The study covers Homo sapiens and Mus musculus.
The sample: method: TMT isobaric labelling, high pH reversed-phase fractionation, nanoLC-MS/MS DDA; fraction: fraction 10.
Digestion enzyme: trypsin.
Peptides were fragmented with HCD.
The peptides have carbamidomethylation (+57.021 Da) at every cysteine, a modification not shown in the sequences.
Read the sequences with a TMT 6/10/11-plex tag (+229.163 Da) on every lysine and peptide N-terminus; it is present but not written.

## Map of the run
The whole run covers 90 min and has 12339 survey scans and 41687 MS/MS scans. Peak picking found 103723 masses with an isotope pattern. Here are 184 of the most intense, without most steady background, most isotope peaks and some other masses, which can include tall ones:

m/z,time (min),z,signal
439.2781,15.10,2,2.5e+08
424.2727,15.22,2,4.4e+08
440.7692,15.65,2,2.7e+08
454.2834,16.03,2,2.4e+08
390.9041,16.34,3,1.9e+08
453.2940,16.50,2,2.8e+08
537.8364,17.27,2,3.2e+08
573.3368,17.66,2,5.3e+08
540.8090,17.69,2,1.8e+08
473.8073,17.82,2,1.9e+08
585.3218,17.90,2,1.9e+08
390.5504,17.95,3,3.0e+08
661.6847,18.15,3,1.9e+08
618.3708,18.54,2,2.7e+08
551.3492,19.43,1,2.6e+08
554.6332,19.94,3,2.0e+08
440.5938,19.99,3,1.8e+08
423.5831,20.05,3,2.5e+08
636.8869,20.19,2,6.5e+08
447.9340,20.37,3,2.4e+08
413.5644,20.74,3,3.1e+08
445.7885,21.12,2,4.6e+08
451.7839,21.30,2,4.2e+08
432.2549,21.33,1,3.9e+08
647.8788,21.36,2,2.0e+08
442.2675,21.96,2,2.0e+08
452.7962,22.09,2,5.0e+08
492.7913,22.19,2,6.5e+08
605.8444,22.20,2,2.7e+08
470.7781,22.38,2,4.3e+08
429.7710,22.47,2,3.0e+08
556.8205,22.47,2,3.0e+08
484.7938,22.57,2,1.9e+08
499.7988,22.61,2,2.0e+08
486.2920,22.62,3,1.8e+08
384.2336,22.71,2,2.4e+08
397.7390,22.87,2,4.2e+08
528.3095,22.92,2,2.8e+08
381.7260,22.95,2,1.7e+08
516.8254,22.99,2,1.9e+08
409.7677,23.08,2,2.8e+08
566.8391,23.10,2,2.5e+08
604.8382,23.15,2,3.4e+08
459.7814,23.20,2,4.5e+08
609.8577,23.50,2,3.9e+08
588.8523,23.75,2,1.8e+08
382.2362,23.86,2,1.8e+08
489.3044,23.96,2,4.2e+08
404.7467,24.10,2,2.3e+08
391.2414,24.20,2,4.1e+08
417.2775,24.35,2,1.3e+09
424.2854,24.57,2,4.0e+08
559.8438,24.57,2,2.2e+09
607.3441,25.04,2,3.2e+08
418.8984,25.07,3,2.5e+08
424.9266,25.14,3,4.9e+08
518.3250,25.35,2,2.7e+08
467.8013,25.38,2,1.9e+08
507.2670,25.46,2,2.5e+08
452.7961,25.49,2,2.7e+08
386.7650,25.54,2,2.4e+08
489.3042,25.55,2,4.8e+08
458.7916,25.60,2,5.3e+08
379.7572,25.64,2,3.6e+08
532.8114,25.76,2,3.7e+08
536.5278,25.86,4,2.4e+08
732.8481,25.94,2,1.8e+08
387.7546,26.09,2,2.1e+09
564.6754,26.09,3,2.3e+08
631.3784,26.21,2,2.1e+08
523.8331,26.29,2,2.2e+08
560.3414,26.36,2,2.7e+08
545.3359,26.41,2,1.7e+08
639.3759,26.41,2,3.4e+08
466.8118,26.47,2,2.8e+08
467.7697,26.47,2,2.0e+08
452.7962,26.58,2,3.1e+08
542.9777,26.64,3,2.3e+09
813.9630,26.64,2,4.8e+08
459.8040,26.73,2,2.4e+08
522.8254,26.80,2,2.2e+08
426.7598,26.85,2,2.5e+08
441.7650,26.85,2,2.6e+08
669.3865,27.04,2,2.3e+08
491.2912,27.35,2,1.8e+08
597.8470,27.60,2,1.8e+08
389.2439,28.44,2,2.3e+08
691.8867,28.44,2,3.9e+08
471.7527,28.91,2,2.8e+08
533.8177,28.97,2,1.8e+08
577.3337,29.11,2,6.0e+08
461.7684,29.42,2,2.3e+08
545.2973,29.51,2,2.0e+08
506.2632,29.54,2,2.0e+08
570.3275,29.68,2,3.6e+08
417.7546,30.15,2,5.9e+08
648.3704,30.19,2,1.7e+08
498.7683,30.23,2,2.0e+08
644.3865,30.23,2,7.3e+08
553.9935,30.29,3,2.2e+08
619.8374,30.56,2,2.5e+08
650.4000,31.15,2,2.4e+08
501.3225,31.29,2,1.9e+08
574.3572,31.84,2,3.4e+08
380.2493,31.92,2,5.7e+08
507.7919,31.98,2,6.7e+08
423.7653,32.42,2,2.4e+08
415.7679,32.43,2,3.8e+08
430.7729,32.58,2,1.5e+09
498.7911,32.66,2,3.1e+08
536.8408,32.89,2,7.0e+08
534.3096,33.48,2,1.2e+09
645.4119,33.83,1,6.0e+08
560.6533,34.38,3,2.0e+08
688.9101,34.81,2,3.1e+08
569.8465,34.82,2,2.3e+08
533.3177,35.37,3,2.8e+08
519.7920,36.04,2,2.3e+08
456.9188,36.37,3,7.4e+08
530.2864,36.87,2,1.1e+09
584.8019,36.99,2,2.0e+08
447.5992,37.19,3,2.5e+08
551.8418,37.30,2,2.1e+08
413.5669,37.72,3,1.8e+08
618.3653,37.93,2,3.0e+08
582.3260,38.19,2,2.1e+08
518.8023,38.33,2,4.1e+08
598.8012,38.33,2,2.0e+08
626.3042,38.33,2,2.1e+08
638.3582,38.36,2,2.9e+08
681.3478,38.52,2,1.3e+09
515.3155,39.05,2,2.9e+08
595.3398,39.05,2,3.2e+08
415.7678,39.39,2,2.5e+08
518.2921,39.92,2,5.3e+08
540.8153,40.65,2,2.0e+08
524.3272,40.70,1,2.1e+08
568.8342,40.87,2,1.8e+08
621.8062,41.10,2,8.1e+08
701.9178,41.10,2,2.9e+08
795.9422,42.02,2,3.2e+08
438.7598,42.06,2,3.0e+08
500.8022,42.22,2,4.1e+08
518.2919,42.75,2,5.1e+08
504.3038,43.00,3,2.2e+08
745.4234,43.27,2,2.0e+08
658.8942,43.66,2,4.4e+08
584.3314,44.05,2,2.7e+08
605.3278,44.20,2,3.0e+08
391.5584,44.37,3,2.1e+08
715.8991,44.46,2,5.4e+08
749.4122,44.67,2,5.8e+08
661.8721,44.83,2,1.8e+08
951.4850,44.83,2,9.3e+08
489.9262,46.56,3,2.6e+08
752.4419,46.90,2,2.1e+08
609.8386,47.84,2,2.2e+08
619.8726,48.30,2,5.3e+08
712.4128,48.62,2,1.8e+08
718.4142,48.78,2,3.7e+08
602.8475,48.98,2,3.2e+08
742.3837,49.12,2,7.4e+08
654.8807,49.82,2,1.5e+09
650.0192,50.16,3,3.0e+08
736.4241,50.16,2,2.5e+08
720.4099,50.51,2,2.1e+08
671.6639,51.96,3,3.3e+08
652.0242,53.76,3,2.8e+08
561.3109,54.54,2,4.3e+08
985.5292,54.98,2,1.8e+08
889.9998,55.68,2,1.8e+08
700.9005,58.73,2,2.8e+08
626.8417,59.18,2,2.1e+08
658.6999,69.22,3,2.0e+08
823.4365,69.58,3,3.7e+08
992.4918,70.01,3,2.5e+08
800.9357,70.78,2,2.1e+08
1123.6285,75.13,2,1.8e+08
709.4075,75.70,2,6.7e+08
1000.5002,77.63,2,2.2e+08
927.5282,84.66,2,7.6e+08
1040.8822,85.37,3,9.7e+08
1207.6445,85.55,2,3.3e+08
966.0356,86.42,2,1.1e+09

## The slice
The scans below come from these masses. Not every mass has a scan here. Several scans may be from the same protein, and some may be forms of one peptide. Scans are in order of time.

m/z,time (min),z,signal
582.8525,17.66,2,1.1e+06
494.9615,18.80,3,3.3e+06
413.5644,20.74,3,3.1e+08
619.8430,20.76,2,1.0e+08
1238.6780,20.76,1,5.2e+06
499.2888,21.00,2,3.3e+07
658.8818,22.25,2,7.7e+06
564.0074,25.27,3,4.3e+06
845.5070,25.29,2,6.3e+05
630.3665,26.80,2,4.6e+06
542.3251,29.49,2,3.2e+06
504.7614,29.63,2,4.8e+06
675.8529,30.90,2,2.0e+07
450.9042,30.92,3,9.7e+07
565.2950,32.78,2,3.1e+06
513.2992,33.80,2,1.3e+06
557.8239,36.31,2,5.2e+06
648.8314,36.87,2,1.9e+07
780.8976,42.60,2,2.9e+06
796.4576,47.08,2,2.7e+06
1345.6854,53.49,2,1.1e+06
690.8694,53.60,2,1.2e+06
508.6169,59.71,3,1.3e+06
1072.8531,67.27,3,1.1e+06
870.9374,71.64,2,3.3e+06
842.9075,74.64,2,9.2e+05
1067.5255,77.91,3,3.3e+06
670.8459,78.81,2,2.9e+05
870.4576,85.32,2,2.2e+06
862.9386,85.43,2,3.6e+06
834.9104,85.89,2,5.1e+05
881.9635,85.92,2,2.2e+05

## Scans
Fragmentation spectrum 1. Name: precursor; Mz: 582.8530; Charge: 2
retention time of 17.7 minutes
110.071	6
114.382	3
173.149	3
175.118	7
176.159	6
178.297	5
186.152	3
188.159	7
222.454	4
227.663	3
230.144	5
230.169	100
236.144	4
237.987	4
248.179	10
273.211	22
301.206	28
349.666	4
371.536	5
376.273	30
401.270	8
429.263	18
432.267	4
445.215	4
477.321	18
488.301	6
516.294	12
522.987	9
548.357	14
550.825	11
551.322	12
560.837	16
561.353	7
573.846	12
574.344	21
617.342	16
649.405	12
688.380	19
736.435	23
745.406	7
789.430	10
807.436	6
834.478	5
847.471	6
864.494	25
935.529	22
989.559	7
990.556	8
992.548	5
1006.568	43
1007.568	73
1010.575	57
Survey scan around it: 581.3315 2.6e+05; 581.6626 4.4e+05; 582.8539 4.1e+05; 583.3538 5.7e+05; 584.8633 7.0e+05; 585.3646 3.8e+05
Fragment ions:
230.169 → whole tag
376.273 → y1
301.206 → b1
864.494 → y6
736.435 → y5
273.211 → a1
688.380 → b5
429.263 → b2
477.321 → y2
617.342 → b4
548.357 → y3
516.294 → b3
573.846 → prec-H2O++
649.405 → y4
789.430 → b6
401.270 → a2
488.301 → a3
847.471 → y6-NH3
Sequence: AQSTATK
Match confidence: 99%
Runners-up: n/a
From: VPS9 domain-containing protein 1 (Vps9d1, Q8C190)

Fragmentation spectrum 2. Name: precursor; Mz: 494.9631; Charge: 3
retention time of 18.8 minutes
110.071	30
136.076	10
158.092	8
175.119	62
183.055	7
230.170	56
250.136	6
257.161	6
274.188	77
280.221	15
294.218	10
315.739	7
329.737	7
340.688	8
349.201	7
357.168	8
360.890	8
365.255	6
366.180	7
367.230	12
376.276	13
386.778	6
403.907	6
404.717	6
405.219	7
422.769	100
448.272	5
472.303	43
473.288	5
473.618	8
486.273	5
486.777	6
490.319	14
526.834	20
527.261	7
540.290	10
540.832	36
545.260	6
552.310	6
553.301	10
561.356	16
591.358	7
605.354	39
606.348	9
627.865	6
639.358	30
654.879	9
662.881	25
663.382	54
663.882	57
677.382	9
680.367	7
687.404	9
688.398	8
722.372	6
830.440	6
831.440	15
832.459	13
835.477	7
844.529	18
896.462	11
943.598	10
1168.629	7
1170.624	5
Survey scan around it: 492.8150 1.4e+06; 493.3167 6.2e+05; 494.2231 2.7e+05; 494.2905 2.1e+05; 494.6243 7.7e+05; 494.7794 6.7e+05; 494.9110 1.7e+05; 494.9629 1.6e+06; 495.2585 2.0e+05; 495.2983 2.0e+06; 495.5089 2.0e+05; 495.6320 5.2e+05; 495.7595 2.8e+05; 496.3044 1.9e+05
Fragment ions:
422.769 → b4++
274.188 → y2
175.119 → y1
230.170 → whole tag
472.303 → b5++
605.354 → b7++
540.832 → b6++
639.358 → y5
110.071 → imm H
844.529 → b4
896.462 → y8
294.218 → b1++
540.290 → y4
943.598 → b5
158.092 → y1-NH3
366.180 → int(VHE)
329.737 → b2++
257.161 → y2-NH3
365.255 → b3++
Sequence: KAADVHEVR
Match confidence: 99%
Runners-up: n/a
From: Pyruvate kinase PKM (Pkm, P52480)

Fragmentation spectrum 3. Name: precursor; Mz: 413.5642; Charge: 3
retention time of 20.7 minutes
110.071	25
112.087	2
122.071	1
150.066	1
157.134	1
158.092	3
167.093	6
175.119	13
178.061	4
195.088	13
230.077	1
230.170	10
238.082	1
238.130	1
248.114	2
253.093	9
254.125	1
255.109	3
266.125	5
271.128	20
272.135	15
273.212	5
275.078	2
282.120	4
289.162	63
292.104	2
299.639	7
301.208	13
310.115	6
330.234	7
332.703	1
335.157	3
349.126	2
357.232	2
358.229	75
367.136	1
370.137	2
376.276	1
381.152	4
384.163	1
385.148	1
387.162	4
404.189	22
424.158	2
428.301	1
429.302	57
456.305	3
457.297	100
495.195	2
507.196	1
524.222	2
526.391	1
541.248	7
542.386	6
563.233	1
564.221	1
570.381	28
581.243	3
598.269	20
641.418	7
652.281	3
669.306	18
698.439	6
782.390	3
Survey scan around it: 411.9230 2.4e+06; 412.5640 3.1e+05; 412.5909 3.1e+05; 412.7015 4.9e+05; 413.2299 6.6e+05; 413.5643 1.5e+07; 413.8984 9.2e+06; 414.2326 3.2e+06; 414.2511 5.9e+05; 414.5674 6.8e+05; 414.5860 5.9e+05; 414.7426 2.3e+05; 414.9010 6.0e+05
Fragment ions:
457.297 → b3
358.229 → b2
289.162 → y2
429.302 → a3
570.381 → b4
110.071 → imm H
404.189 → y3
598.269 → y5
271.128 → y4++
669.306 → y6
272.135 → y2-NH3
301.208 → b1
175.119 → y1
195.088 → int(GH)
230.170 → whole tag
253.093 → int(HD)
299.639 → y5++
641.418 → b5
541.248 → y4
330.234 → a2
542.386 → a4
167.093 → int(GH-CO)
310.115 → int(GHD)
698.439 → b6
273.212 → a1
266.125 → int(AGH)
387.162 → y3-NH3
381.152 → int(AGHD)
158.092 → y1-NH3
581.243 → y5-NH3
335.157 → y6++
782.390 → y7
652.281 → y6-NH3
524.222 → y4-NH3
424.158 → int(GHDN)
112.087 → imm R-NH3
230.077 → int(DN)
367.136 → int(HDN)
Sequence: AGVLAGHDNR
Match confidence: 99%
Runners-up: n/a
From: Guanine nucleotide-binding protein G(I)/G(S)/G(T) subunit beta-2 (Gnb2, P62880) (or a close relative)

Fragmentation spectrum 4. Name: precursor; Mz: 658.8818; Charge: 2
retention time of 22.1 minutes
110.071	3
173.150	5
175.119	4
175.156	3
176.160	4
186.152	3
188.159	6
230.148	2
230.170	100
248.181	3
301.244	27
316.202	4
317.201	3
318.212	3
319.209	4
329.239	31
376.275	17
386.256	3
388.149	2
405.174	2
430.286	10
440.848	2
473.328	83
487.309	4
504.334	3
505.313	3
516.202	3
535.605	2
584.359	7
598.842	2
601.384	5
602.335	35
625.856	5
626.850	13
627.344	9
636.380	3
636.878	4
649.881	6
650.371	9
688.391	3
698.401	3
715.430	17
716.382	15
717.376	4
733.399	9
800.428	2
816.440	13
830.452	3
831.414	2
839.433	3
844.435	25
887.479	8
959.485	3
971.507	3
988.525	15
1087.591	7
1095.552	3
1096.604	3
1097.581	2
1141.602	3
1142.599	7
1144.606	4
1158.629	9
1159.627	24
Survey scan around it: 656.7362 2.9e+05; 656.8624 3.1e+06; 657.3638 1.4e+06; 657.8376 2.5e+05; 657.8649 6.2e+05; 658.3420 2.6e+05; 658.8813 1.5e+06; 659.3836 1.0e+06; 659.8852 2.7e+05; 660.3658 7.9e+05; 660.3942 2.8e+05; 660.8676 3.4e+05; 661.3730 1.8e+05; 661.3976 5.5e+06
Fragment ions:
230.170 → whole tag
473.328 → y2
602.335 → b4
329.239 → b1
301.244 → a1
844.435 → b6
715.430 → y4
376.275 → y1
988.525 → y7
716.382 → b5
816.440 → a6
430.286 → b2
650.371 → prec-NH3++
887.479 → y6
584.359 → y3-NH3
649.881 → prec-H2O++
601.384 → y3
487.309 → b3
830.452 → y5
698.401 → y4-NH3
971.507 → y7-NH3
388.149 → int(TGDN)
Sequence: VTGDNQPK
Match confidence: 99%
Runners-up: n/a
From: Signal recognition particle subunit SRP72 (Srp72, F8VQC1)

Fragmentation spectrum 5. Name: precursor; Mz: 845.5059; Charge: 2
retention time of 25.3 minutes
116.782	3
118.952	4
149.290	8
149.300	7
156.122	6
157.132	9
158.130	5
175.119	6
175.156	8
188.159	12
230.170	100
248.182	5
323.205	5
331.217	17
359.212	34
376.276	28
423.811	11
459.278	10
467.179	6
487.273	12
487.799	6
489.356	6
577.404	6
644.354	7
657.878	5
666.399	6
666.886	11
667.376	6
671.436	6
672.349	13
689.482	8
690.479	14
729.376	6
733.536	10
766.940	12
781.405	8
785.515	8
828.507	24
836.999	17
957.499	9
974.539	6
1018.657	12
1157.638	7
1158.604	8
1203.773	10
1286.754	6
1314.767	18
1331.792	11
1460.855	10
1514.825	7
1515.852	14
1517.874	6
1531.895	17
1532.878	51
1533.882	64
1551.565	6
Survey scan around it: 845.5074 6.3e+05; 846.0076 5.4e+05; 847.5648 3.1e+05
Fragment ions:
230.170 → whole tag
359.212 → b1
376.276 → y1
1314.767 → b8
331.217 → a1
836.999 → prec-NH3++
672.349 → b4
487.273 → b2
1018.657 → y5
1331.792 → y8
733.536 → y2
459.278 → a2
957.499 → b7
644.354 → a4
729.376 → b5
1286.754 → a8
666.399 → y8++
657.878 → b8++
Sequence: EQGQGDLKK
Match confidence: 98%
Runners-up: n/a
From: Signal recognition particle subunit SRP72 (Srp72, F8VQC1)

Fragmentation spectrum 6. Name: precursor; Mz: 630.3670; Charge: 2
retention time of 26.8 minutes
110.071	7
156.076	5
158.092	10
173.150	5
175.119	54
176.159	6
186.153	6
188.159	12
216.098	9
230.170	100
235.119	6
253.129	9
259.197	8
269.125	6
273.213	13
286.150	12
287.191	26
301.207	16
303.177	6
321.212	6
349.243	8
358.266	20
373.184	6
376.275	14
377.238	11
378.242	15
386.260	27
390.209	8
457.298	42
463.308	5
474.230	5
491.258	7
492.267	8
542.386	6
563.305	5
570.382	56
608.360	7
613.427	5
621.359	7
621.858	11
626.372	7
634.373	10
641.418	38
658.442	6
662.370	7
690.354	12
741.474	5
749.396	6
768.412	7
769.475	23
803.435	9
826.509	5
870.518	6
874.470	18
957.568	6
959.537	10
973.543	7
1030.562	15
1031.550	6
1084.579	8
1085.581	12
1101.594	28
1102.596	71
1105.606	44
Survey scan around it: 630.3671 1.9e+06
Fragment ions:
230.170 → whole tag
570.382 → b4
175.119 → y1
457.298 → b3
641.418 → b5
386.260 → b2
287.191 → b1
769.475 → b6
358.266 → a2
874.470 → y8
690.354 → y6
286.150 → y2-NH3
621.858 → prec-NH3++
158.092 → y1-NH3
803.435 → y7
216.098 → int(SQ)
390.209 → y3
259.197 → a1
621.359 → prec-H2O++
491.258 → y4
973.543 → y9
542.386 → a4
303.177 → y2
373.184 → y3-NH3
870.518 → b7
474.230 → y4-NH3
613.427 → a5
Sequence: GVALAQTSQR
Match confidence: 99%
Runners-up: n/a
From: Regulator of G-protein signaling 12 (Rgs12, Q8CGE9)

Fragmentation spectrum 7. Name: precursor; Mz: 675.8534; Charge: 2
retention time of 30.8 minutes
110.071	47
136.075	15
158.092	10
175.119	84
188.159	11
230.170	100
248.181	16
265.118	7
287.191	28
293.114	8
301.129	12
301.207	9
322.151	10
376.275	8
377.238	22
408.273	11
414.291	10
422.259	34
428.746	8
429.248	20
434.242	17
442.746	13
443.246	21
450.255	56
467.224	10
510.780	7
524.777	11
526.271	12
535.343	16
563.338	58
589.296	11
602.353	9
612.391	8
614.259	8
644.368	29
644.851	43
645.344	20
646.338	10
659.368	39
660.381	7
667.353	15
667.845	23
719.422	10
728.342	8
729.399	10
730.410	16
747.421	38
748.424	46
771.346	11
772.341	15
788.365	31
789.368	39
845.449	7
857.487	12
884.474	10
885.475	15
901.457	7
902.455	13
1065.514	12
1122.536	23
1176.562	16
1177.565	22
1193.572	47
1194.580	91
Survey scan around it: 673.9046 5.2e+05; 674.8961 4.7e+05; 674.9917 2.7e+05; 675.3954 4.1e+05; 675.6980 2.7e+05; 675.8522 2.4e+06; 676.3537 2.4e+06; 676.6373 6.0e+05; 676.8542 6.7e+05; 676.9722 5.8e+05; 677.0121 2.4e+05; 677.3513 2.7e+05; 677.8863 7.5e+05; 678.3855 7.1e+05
Fragment ions:
230.170 → whole tag
175.119 → y1
563.338 → b3
450.255 → b2
110.071 → imm H
747.421 → b5
422.259 → a2
788.365 → y6
287.191 → b1
535.343 → a3
136.075 → imm Y
442.746 → b6++
771.346 → y6-NH3
884.474 → b6
158.092 → y1-NH3
322.151 → int(PSH)
467.224 → y3
614.259 → int(PSHYE)
901.457 → y7
660.381 → b4
Sequence: GYLPSHYER
Match confidence: 99%
Runners-up: n/a
From: Pre-mRNA-processing-splicing factor 8 (Prpf8, Q99PV0)

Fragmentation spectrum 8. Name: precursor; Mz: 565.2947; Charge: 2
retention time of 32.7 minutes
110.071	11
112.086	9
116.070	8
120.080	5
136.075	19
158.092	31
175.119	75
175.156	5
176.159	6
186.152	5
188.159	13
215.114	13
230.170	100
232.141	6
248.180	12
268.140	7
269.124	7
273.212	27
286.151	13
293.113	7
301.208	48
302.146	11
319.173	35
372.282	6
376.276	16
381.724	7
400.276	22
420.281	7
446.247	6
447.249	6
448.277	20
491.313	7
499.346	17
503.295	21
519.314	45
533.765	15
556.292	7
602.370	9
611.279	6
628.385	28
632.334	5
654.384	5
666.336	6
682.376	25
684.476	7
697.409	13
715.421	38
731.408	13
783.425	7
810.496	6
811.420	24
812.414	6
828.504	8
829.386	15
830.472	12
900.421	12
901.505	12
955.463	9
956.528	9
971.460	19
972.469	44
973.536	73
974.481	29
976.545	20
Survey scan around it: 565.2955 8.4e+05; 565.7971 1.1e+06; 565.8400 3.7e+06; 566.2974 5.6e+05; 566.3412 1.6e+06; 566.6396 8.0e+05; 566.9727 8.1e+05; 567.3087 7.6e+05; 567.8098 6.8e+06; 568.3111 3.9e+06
Fragment ions:
230.170 → whole tag
175.119 → y1
301.208 → b1
519.314 → b3
319.173 → y3
158.092 → y1-NH3
273.212 → a1
682.376 → b4
811.420 → b5
448.277 → b2
136.075 → imm Y
829.386 → y7
215.114 → y2-NH3
302.146 → y3-NH3
112.086 → imm R-NH3
491.313 → a3
420.281 → a2
783.425 → a5
556.292 → prec-H2O++
232.141 → y2
611.279 → y5
654.384 → a4
120.080 → imm F
Sequence: AFAYESGR
Match confidence: 99%
Runners-up: n/a
From: Novel KRAB box and zinc finger, C2H2 type domain containing protein (Gm14295, A2BG91)

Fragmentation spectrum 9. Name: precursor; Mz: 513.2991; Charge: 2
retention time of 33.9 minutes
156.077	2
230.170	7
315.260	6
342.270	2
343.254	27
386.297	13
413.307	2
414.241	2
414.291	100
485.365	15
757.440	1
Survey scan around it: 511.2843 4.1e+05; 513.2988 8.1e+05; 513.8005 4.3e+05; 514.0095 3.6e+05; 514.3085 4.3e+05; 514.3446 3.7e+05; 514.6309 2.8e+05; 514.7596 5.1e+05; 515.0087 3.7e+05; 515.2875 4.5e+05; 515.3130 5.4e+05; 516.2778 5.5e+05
Fragment ions:
414.291 → b2
386.297 → a2
230.170 → whole tag
156.077 → y1
757.440 → b6
Sequence: AISAANLH
Match confidence: 55%
Runners-up: something unlisted (prob. 45%)
From: Pre-mRNA-processing-splicing factor 8 (Prpf8, Q99PV0), if the peptide is right

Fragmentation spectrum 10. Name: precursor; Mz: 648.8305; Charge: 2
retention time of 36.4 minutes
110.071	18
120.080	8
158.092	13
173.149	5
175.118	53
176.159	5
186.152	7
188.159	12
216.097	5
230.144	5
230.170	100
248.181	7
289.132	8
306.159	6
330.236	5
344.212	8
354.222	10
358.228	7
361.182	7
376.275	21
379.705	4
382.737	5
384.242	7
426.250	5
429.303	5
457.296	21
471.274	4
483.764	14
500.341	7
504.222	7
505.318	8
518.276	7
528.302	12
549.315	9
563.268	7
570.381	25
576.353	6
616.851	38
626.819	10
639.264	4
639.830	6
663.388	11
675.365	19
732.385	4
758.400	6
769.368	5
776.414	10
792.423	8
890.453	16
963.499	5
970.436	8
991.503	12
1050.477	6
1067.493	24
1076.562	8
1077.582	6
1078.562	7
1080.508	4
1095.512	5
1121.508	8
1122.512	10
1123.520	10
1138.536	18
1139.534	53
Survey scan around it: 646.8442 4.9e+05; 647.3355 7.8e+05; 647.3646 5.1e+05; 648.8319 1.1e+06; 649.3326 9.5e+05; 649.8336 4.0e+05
Fragment ions:
230.170 → whole tag
175.118 → y1
675.365 → b5
890.453 → b7
158.092 → y1-NH3
528.302 → b4
991.503 → b8
776.414 → b6
120.080 → imm F
970.436 → y9
289.132 → y2-NH3
504.222 → y4-NH3
384.242 → b2
758.400 → b6-H2O
306.159 → y2
639.830 → prec-H2O++
769.368 → y6
471.274 → b3
Sequence: PGSGFTNTMR
Match confidence: 99%
Runners-up: n/a
From: Pyruvate kinase PKM (Pkm, P52480)

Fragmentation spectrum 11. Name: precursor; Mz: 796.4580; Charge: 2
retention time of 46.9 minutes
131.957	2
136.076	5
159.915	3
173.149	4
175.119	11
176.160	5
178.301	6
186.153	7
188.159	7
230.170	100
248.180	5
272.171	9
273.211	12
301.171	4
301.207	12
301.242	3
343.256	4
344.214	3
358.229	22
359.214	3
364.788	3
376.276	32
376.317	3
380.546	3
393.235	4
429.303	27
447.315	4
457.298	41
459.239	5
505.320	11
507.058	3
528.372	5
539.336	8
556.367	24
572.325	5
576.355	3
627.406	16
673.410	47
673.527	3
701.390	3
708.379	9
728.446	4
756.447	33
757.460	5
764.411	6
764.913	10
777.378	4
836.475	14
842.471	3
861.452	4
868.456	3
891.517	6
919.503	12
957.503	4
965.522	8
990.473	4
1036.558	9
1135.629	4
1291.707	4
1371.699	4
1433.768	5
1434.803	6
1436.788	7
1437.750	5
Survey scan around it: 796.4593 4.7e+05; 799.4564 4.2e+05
Fragment ions:
230.170 → whole tag
673.410 → y4
457.298 → b3
756.447 → b6
376.276 → y1
429.303 → a3
556.367 → b4
358.229 → b2
627.406 → b5
836.475 → y5
273.211 → a1
301.207 → b1
919.503 → b7
505.320 → y2
1036.558 → y7
965.522 → y6
891.517 → a7
528.372 → a4
136.076 → imm Y
1135.629 → y8
1291.707 → y10
576.355 → y3
Sequence: AGVVAEYPAEK
Match confidence: 99%
Runners-up: n/a
From: Regulator of G-protein signaling 12 (Rgs12, Q8CGE9)

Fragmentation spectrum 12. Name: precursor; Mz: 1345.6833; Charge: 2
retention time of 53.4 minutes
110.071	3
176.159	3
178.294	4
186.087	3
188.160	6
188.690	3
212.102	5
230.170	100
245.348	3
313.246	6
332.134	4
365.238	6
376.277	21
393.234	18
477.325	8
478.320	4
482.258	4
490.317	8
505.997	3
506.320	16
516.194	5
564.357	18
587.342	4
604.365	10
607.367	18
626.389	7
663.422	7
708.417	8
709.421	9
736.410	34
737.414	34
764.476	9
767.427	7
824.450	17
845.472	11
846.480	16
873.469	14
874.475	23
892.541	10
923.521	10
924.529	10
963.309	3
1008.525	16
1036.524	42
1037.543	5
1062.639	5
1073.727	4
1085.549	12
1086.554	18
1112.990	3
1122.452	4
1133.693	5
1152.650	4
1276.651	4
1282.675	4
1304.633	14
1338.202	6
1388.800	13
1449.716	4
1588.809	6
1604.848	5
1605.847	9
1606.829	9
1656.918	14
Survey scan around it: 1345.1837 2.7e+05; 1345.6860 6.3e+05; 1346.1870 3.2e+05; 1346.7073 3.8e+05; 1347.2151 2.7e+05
Fragment ions:
230.170 → whole tag
737.414 → b4 iso1
736.410 → b4
874.475 → b5 iso1
376.277 → y1
607.367 → b3
393.234 → b1
1086.554 → b7 iso1
824.450 → y5
846.480 → a5 iso1
506.320 → b2
873.469 → b5
1085.549 → b7
845.472 → a5
924.529 → y6 iso1
923.521 → y6
604.365 → y3
709.421 → a4 iso1
490.317 → y2
708.417 → a4
767.427 → y4
365.238 → a1
478.320 → a2
587.342 → y3-NH3
110.071 → imm H
Sequence: YLTEHPDPNNENIVGYNNK selected as M+1
Match confidence: 99%
Runners-up: n/a
From: Pre-mRNA-processing-splicing factor 8 (Prpf8, Q99PV0)

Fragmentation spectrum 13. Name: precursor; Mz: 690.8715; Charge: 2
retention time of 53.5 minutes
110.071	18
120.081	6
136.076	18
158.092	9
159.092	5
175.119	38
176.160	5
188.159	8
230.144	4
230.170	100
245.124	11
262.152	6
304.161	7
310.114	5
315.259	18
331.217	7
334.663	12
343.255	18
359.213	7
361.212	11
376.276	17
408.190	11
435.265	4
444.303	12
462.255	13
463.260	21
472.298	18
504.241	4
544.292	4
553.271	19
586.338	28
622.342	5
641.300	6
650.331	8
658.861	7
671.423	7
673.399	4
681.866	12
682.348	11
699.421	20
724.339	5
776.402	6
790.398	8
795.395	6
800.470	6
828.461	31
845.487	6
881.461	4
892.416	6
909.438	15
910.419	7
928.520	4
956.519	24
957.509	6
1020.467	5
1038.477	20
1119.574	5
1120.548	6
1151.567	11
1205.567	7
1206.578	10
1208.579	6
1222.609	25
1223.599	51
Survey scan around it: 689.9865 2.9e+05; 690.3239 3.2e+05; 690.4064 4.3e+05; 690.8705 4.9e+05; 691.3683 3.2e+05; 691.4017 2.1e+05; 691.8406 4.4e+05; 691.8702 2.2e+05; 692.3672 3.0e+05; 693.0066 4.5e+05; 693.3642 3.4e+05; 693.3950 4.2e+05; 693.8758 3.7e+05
Fragment ions:
230.170 → whole tag
175.119 → y1
828.461 → b5
586.338 → b3
956.519 → b6
1038.477 → y8
699.421 → b4
553.271 → y4
343.255 → b1
315.259 → a1
136.076 → imm Y
472.298 → b2
909.438 → y7
681.866 → prec-H2O++
444.303 → a2
408.190 → y3-NH3
245.124 → y2-NH3
682.348 → prec-NH3++
158.092 → y1-NH3
671.423 → a4
795.395 → y6
892.416 → y7-NH3
800.470 → a5
262.152 → y2
1119.574 → b7
1020.467 → y8-H2O
928.520 → a6
Sequence: LENLEQYSR
Match confidence: 99%
Runners-up: n/a
From: Neuronal pentraxin-1 (Nptx1, Q62443)

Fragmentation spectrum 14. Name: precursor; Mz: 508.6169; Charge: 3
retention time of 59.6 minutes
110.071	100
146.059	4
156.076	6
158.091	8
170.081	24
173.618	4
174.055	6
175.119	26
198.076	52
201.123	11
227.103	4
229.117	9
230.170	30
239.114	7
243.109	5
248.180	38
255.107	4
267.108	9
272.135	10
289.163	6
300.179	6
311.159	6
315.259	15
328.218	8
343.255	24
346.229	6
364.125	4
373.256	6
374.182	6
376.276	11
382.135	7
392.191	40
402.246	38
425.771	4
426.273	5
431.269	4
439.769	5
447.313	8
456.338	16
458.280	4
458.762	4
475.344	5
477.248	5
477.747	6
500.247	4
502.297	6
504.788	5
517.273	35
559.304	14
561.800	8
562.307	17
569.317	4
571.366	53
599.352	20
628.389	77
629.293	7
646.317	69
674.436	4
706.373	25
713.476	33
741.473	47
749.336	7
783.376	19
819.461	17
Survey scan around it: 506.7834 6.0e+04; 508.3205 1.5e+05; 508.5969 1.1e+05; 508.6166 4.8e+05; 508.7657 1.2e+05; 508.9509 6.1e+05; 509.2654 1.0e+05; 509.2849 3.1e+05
Fragment ions:
110.071 → imm H
628.389 → b4
646.317 → y5
571.366 → b3
741.473 → b5
392.191 → y6++
402.246 → y3
517.273 → y4
713.476 → a5
230.170 → whole tag
175.119 → y1
343.255 → b1
783.376 → y6
456.338 → b2
315.259 → a1
201.123 → int(LD-CO)
272.135 → y2-NH3
267.108 → int(HE)
229.117 → int(LD)
158.091 → y1-NH3
561.800 → b8++
239.114 → int(HE-CO)
382.135 → int(HED)
629.293 → y5-NH3
289.163 → y2
439.769 → b6++
477.248 → y8++
500.247 → y4-NH3
364.125 → int(HED-H2O)
Sequence: LLDGLHEDLNR
Match confidence: 85%
Runners-up: ILDGLHEDLNR (prob. 10%)
From: Ubiquitin carboxyl-terminal hydrolase 15 (Usp15, Q8R5H1) (or a close relative)

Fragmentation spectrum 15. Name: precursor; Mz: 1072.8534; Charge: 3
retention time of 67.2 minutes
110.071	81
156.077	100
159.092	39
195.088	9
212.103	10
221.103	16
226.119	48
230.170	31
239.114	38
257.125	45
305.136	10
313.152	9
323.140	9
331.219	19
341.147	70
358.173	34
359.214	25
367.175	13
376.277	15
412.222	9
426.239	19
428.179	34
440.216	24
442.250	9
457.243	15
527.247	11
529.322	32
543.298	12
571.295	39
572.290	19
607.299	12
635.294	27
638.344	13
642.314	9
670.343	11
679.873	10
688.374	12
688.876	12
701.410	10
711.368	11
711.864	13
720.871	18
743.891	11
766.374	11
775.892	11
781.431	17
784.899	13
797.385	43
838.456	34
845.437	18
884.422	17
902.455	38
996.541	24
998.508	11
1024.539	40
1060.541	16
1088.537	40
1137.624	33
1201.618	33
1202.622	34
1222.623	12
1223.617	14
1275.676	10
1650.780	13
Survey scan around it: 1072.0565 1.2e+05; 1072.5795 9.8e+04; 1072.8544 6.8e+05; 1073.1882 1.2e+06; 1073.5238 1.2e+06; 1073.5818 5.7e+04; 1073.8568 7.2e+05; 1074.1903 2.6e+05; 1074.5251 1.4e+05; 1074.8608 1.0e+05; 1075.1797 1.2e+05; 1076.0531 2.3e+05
Fragment ions:
156.077 → y1
110.071 → imm H
341.147 → int(PNE)
226.119 → int(QP)
257.125 → y2
797.385 → y7
1088.537 → b7
1024.539 → b7-CH4SO
571.295 → b3-CH4SO
159.092 → imm W
902.455 → b6
239.114 → y2-H2O
358.173 → y3
838.456 → b6-CH4SO
428.179 → int(PNES)
1202.622 → b8 iso1
1137.624 → b8-CH4SO
1201.618 → b8
230.170 → whole tag
635.294 → b3
359.214 → b1
440.216 → int(PQDV)
426.239 → int(SPQL)
331.219 → a1
845.437 → b5
781.431 → b5-CH4SO
884.422 → y8
1060.541 → a7
457.243 → y4
1223.617 → y11 iso1
367.175 → int(HTQ)
711.864 → b10-H2O++ iso1
1222.623 → y11
607.299 → a3
711.368 → b10-H2O++
775.892 → b11-NH3++
212.103 → int(PN)
313.152 → int(SPQ)
642.314 → int(PQDVTT)
442.250 → b2-CH4SO
Sequence: EM[Oxidation]EPLGWIHTQPNESPQLSPQDVTTH
Match confidence: 99%
Runners-up: n/a
From: Pre-mRNA-processing-splicing factor 8 (Prpf8, Q99PV0)

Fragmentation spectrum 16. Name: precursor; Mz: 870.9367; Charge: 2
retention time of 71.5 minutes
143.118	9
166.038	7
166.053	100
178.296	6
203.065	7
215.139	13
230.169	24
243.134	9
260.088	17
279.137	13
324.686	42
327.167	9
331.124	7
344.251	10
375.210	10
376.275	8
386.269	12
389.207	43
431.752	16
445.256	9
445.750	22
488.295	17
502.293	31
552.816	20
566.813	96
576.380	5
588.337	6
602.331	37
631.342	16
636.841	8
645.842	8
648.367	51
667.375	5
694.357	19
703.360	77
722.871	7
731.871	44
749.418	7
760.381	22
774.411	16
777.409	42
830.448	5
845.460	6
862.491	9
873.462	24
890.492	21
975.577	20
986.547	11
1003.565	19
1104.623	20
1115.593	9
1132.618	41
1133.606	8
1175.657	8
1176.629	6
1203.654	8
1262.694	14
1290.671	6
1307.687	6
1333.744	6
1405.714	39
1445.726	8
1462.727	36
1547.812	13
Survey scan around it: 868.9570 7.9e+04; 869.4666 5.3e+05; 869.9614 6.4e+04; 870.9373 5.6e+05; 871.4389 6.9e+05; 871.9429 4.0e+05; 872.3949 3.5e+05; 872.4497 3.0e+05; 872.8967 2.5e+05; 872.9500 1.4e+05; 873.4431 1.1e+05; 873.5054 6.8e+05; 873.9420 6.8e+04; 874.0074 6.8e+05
Fragment ions:
166.053 → y1
566.813 → b7++
703.360 → b10++
648.367 → b3
731.871 → b11++
777.409 → b4
1132.618 → b7
1405.714 → b10
602.331 → b8++
1462.727 → b11
502.293 → b6++
230.169 → whole tag
873.462 → b5-NH3
760.381 → b4-NH3
890.492 → b5
1104.623 → a7
694.357 → b10-H2O++
260.088 → int(SDG)
631.342 → b3-NH3
215.139 → y2-CH4SO
279.137 → y2
386.269 → b1
986.547 → b6-NH3
1115.593 → b7-NH3
862.491 → a5
243.134 → int(EI)
636.841 → b9-H2O++
1203.654 → b8
645.842 → b9++
1175.657 → a8
203.065 → int(SD)
331.124 → int(ASDG)
749.418 → a4
722.871 → b11-H2O++
Sequence: RFDEILEASDGIM[Oxidation]
Match confidence: 99%
Runners-up: n/a
From: Pyruvate kinase PKM (Pkm, P52480)

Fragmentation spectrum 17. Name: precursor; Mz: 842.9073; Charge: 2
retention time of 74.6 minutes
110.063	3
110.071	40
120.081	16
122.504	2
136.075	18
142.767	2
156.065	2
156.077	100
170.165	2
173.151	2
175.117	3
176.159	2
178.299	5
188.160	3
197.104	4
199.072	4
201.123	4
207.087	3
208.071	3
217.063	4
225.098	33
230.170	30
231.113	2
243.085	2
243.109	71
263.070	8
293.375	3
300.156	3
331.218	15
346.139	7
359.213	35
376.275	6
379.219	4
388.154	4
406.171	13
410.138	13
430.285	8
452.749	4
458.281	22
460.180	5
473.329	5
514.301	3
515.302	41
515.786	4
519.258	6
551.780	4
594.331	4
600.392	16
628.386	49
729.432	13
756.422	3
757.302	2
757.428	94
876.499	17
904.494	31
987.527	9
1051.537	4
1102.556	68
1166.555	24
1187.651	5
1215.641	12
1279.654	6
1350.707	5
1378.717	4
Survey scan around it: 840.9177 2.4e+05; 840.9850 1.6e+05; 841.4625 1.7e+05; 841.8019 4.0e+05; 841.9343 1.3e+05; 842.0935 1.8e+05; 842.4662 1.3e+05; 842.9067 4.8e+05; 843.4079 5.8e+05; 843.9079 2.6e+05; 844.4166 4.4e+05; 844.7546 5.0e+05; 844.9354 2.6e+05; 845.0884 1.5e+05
Fragment ions:
156.077 → y1
757.428 → b5
243.109 → y2
1102.556 → b8-CH4SO
628.386 → b4
515.302 → b3
110.071 → imm H
359.213 → b1
225.098 → y2-H2O
904.494 → b6
230.170 → whole tag
1166.555 → b8
458.281 → b2
136.075 → imm Y
876.499 → a6
600.392 → a4
120.081 → imm F
331.218 → a1
410.138 → int(FM[Oxidation]D)
406.171 → y3
729.432 → a5
1215.641 → b9-CH4SO
430.285 → a2
263.070 → int(M[Oxidation]D)
1279.654 → b9
519.258 → y4
1051.537 → b7
1378.717 → b10-CH4SO
300.156 → int(GIE)
Sequence: EVGIEFM[Oxidation]DLYSH
Match confidence: 99%
Runners-up: n/a
From: Pre-mRNA-processing-splicing factor 8 (Prpf8, Q99PV0)

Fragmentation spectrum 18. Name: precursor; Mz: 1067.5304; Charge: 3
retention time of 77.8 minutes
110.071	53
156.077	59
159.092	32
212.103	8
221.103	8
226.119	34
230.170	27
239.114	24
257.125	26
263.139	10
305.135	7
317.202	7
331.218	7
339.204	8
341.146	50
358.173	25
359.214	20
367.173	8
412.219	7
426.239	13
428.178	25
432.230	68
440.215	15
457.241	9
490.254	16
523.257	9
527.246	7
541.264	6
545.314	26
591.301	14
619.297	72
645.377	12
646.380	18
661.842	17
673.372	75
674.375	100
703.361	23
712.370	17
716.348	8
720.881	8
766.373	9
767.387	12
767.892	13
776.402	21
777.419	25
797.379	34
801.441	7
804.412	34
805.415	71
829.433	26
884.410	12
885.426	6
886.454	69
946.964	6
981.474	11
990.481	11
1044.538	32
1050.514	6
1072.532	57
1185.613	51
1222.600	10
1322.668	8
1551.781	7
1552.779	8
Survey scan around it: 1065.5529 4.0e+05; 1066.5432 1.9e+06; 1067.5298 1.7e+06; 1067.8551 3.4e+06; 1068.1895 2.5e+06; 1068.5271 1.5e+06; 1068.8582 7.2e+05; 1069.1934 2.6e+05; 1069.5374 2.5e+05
Against scan 15, the neutral mass is about 15.97 Da lighter. Recurring here: scan 15's b1, y1, y2, y3, y4, y7, y8 and y11.
Fragment ions:
619.297 → b3
886.454 → b6
156.077 → y1
1072.532 → b7
110.071 → imm H
1185.613 → b8
341.146 → int(PNE)
226.119 → int(QP)
797.379 → y7
159.092 → imm W
1044.538 → a7
230.170 → whole tag
829.433 → b5
257.125 → y2
428.178 → int(PNES)
358.173 → y3
239.114 → y2-H2O
703.361 → b10-H2O++
776.402 → b11++
359.214 → b1
661.842 → b9++
712.370 → b10++
490.254 → b2
440.215 → int(PQDV)
591.301 → a3
767.892 → b11-H2O++ iso1
884.410 → y8
767.387 → b11-H2O++
981.474 → b15-NH3++
1222.600 → y11
457.241 → y4
1322.668 → b9
1552.779 → b11 iso1
716.348 → b4
339.204 → int(PQL)
212.103 → int(PN)
367.173 → int(HTQ)
1551.781 → b11
331.218 → a1
801.441 → a5
541.264 → int(PQDVT)
Sequence: EMEPLGWIHTQPNESPQLSPQDVTTH
Match confidence: 90%
Runners-up: n/a
From: Pre-mRNA-processing-splicing factor 8 (Prpf8, Q99PV0)

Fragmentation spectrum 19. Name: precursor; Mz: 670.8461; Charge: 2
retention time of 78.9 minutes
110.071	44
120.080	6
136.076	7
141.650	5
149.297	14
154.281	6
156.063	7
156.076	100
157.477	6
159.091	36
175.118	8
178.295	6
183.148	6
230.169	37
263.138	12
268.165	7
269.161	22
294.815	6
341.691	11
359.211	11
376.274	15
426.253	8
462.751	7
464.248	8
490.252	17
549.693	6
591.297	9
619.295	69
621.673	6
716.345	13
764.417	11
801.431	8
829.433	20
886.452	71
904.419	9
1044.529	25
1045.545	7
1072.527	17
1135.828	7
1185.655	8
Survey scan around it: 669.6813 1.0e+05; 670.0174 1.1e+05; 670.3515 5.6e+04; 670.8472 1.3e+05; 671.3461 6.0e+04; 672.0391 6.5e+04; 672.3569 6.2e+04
Against scan 18, this peptide measures about 1859.89 Da lighter. The peaks in common include scan 18's b1, b2, b3, b4, b5, b6, b7 and y1.
Fragment ions:
156.076 → y1
886.452 → b6
619.295 → b3
110.071 → imm H
230.169 → whole tag
159.091 → imm W
1044.529 → a7
269.161 → y2
829.433 → b5
1072.527 → b7
490.252 → b2
716.345 → b4
359.211 → b1
591.297 → a3
801.431 → a5
268.165 → int(PLG)
Sequence: EMEPLGWIH
Match confidence: 99%
Runners-up: n/a
From: Pre-mRNA-processing-splicing factor 8 (Prpf8, Q99PV0)

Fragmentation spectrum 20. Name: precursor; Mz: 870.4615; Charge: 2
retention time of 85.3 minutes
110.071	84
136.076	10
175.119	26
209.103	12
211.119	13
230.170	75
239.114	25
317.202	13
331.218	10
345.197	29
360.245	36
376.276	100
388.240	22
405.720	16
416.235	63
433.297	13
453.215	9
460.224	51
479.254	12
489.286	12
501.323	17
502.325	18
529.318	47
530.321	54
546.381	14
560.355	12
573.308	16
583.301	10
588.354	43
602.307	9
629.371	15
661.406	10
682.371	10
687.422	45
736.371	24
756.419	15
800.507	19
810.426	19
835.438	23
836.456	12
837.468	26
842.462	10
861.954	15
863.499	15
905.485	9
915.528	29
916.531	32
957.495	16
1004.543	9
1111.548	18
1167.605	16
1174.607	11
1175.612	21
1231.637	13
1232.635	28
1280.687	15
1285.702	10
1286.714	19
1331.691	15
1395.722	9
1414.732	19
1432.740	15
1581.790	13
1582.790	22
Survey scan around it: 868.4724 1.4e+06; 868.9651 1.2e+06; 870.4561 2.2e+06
Fragment ions:
230.170 → whole tag
460.224 → b2
345.197 → b1
175.119 → y1
736.371 → b4
835.438 → b5
1111.548 → b7
573.308 → b3
1167.605 → y9
629.371 → y5
861.954 → prec-NH3++
1280.687 → y10
317.202 → a1
136.076 → imm Y
905.485 → y7
1395.722 → y11
1004.543 → y8
Sequence: DDIYVFEININR
Match confidence: 99%
Runners-up: n/a
From: Ubiquitin carboxyl-terminal hydrolase 15 (Usp15, Q8R5H1)

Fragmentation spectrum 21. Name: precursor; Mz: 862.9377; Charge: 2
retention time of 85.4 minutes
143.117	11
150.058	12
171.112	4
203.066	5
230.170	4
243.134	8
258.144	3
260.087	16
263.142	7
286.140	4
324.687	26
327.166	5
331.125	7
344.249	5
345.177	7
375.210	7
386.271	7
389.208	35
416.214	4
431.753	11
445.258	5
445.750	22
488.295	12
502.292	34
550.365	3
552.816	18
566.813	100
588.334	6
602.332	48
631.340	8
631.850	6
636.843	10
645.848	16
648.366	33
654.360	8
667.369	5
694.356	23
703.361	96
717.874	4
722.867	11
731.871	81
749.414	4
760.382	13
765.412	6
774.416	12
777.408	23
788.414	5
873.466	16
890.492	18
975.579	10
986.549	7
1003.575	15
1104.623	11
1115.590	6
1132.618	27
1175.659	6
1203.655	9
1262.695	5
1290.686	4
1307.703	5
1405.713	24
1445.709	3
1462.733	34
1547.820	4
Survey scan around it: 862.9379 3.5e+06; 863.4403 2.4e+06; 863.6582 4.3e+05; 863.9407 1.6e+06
Relative to scan 16, the neutral mass is about 16.00 Da lighter. The peaks in common include that scan's b7++, b8, b8++, b9++, b10, b10++, b11 and b11++. Shifted by that mass: scan 16's y1 to 150.058, y2 to 263.142.
Fragment ions:
566.813 → b7++
703.361 → b10++
731.871 → b11++
602.332 → b8++
1462.733 → b11
502.292 → b6++
648.366 → b3
1132.618 → b7
1405.713 → b10
777.408 → b4
694.356 → b10-H2O++
890.492 → b5
260.087 → int(SDG)
873.466 → b5-NH3
645.848 → b9++
1003.575 → b6
760.382 → b4-NH3
150.058 → y1
722.867 → b11-H2O++
1104.623 → a7
143.117 → int(GI-CO)
975.579 → a6
636.843 → b9-H2O++
1203.655 → b8
631.340 → b3-NH3
243.134 → int(EI)
986.549 → b6-NH3
331.125 → int(ASDG)
263.142 → y2
386.271 → b1
1175.659 → a8
1115.590 → b7-NH3
203.066 → int(SD)
788.414 → b12++
1262.695 → a9
171.112 → int(GI)
230.170 → whole tag
749.414 → a4
286.140 → int(DGI)
1290.686 → b9
1445.709 → b11-NH3
Sequence: RFDEILEASDGIM
Match confidence: 99%
Runners-up: n/a
From: Pyruvate kinase PKM (Pkm, P52480)

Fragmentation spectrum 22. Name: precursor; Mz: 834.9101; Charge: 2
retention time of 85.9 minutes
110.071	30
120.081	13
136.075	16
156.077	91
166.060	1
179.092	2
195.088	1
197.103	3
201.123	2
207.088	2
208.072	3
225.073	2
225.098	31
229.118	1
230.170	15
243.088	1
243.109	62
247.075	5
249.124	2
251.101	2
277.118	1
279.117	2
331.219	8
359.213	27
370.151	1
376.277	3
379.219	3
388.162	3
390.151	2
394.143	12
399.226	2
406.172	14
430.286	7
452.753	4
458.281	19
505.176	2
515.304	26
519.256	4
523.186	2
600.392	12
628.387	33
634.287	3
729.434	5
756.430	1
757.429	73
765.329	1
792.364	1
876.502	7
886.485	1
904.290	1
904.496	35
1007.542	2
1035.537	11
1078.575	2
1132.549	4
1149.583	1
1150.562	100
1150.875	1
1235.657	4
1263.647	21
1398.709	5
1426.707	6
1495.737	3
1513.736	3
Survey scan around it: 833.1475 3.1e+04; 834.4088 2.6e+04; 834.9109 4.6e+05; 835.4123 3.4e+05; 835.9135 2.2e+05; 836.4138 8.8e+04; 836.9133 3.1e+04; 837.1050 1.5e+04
Relative to scan 17, the neutral mass is about 15.99 Da lighter. The peaks in common include scan 17's b3, b4, b5, b6, y1, y2, y3 and y4. Moved by the same mass: that scan's b7 to 1035.537, b8 to 1150.562, b9 to 1263.647.
Fragment ions:
1150.562 → b8
156.077 → y1
757.429 → b5
243.109 → y2
904.496 → b6
628.387 → b4
225.098 → y2-H2O
110.071 → imm H
359.213 → b1
515.304 → b3
1263.647 → b9
458.281 → b2
136.075 → imm Y
230.170 → whole tag
406.172 → y3
120.081 → imm F
394.143 → int(FMD)
600.392 → a4
1035.537 → b7
331.219 → a1
430.286 → a2
876.502 → a6
1426.707 → b10
729.434 → a5
247.075 → int(MD)
1398.709 → a10
519.256 → y4
1132.549 → b8-H2O
1235.657 → a9
388.162 → y3-H2O
1513.736 → b11
1495.737 → b11-H2O
634.287 → y5
1007.542 → a7
201.123 → int(DL-CO)
279.117 → int(FM)
251.101 → int(YS)
249.124 → int(EF-CO)
399.226 → int(VGIE)
523.186 → int(EFMD)
886.485 → b6-H2O
229.118 → int(DL)
277.118 → int(EF)
765.329 → y6
Sequence: EVGIEFMDLYSH
Match confidence: 99%
Runners-up: n/a
From: Pre-mRNA-processing-splicing factor 8 (Prpf8, Q99PV0)

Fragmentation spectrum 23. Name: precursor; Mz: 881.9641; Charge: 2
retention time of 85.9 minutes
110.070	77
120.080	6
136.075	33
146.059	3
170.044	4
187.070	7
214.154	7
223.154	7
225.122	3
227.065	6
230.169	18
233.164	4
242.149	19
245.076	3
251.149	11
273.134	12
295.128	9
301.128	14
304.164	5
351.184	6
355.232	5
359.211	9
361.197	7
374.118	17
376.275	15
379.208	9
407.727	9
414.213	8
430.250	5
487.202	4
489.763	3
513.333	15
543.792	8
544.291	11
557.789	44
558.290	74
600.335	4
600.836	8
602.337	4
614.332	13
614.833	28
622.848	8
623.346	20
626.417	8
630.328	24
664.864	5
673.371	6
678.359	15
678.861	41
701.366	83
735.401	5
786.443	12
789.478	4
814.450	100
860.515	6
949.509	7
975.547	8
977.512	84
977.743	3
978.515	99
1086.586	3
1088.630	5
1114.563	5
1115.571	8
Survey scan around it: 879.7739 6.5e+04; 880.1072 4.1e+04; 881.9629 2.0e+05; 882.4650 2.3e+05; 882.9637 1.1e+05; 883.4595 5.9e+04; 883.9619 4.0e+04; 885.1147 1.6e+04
Fragment ions:
814.450 → b6
978.515 → b7 iso1
977.512 → b7
701.366 → b5
110.070 → imm H
557.789 → b8++
136.075 → imm Y
630.328 → b4
242.149 → int(LQ)
230.169 → whole tag
678.359 → b10++
301.128 → int(YH)
614.332 → b9++
273.134 → int(YH-CO)
251.149 → int(HL)
379.208 → int(HLQ)
359.211 → b1
295.128 → y2
414.213 → int(IYH)
223.154 → int(HL-CO)
214.154 → int(LQ-CO)
673.371 → a5
120.080 → imm F
355.232 → int(LQL)
1114.563 → b8
430.250 → b2
602.337 → a4
Sequence: EAEAAIYHLQLFE
Match confidence: 99%
Runners-up: n/a
From: Pyruvate kinase PKM (Pkm, P52480)

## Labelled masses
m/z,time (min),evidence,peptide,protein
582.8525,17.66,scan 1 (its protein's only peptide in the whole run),AQSTATK,Vps9d1 (rests on one peptide)
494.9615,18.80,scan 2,KAADVHEVR,Pkm
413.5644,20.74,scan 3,AGVLAGHDNR,Gnb2 (or a close relative)
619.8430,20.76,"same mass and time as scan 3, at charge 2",AGVLAGHDNR,Gnb2 (or a close relative)
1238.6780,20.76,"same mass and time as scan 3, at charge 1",AGVLAGHDNR,Gnb2 (or a close relative)
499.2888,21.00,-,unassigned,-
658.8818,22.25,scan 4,VTGDNQPK,Srp72
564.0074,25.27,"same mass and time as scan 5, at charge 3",EQGQGDLKK,Srp72
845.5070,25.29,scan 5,EQGQGDLKK,Srp72
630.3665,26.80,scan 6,GVALAQTSQR,Rgs12
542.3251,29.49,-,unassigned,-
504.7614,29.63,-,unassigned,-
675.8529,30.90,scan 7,GYLPSHYER,Prpf8
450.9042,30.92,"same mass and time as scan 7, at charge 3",GYLPSHYER,Prpf8
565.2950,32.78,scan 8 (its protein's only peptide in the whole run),AFAYESGR,"Novel KRAB box and zinc finger, C2H2 type domain containing protein (A2BG91) (rests on one peptide)"
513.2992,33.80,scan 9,AISAANLH (uncertain),"Prpf8, if the peptide is right"
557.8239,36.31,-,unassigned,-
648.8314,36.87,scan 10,PGSGFTNTMR,Pkm
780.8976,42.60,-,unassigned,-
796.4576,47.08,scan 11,AGVVAEYPAEK,Rgs12
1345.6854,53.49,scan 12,YLTEHPDPNNENIVGYNNK selected as M+1,Prpf8
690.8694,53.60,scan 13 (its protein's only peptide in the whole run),LENLEQYSR,Nptx1 (rests on one peptide)
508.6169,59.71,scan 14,LLDGLHEDLNR,Usp15 (or a close relative)
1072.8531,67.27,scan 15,EM[Oxidation]EPLGWIHTQPNESPQLSPQDVTTH,Prpf8
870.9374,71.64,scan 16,RFDEILEASDGIM[Oxidation],Pkm
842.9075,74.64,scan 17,EVGIEFM[Oxidation]DLYSH,Prpf8
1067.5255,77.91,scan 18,EMEPLGWIHTQPNESPQLSPQDVTTH,Prpf8
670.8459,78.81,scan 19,EMEPLGWIH,Prpf8
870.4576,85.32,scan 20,DDIYVFEININR,Usp15
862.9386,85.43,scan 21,RFDEILEASDGIM,Pkm
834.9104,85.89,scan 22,EVGIEFMDLYSH,Prpf8
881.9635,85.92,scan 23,EAEAAIYHLQLFE,Pkm

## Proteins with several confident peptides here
- Scans 2, 10, 16, 21 and 23: 4 peptides of Pyruvate kinase PKM (Pkm, P52480). These scans cover residues 247-255, 279-291, 384-396 and 517-526 of its 531 residues.
- Scans 4 and 5: 2 peptides of Signal recognition particle subunit SRP72 (Srp72, F8VQC1). These scans cover residues 537-553 of its 671 residues.
- Scans 6 and 11: 2 peptides of Regulator of G-protein signaling 12 (Rgs12, Q8CGE9). These scans cover residues 287-297 and 634-643 of its 1381 residues.
- Scans 7, 12, 15, 17, 18, 19 and 22: 5 peptides of Pre-mRNA-processing-splicing factor 8 (Prpf8, Q99PV0). These scans cover residues 893-904, 1113-1131, 2171-2196 and 2250-2258 of its 2335 residues. Scan 9 may belong here too.
- Scans 14 and 20: 2 peptides of Ubiquitin carboxyl-terminal hydrolase 15 (Usp15, Q8R5H1). These scans cover residues 388-398 and 547-558 of its 981 residues. 1 of the peptides could also come from a close relative.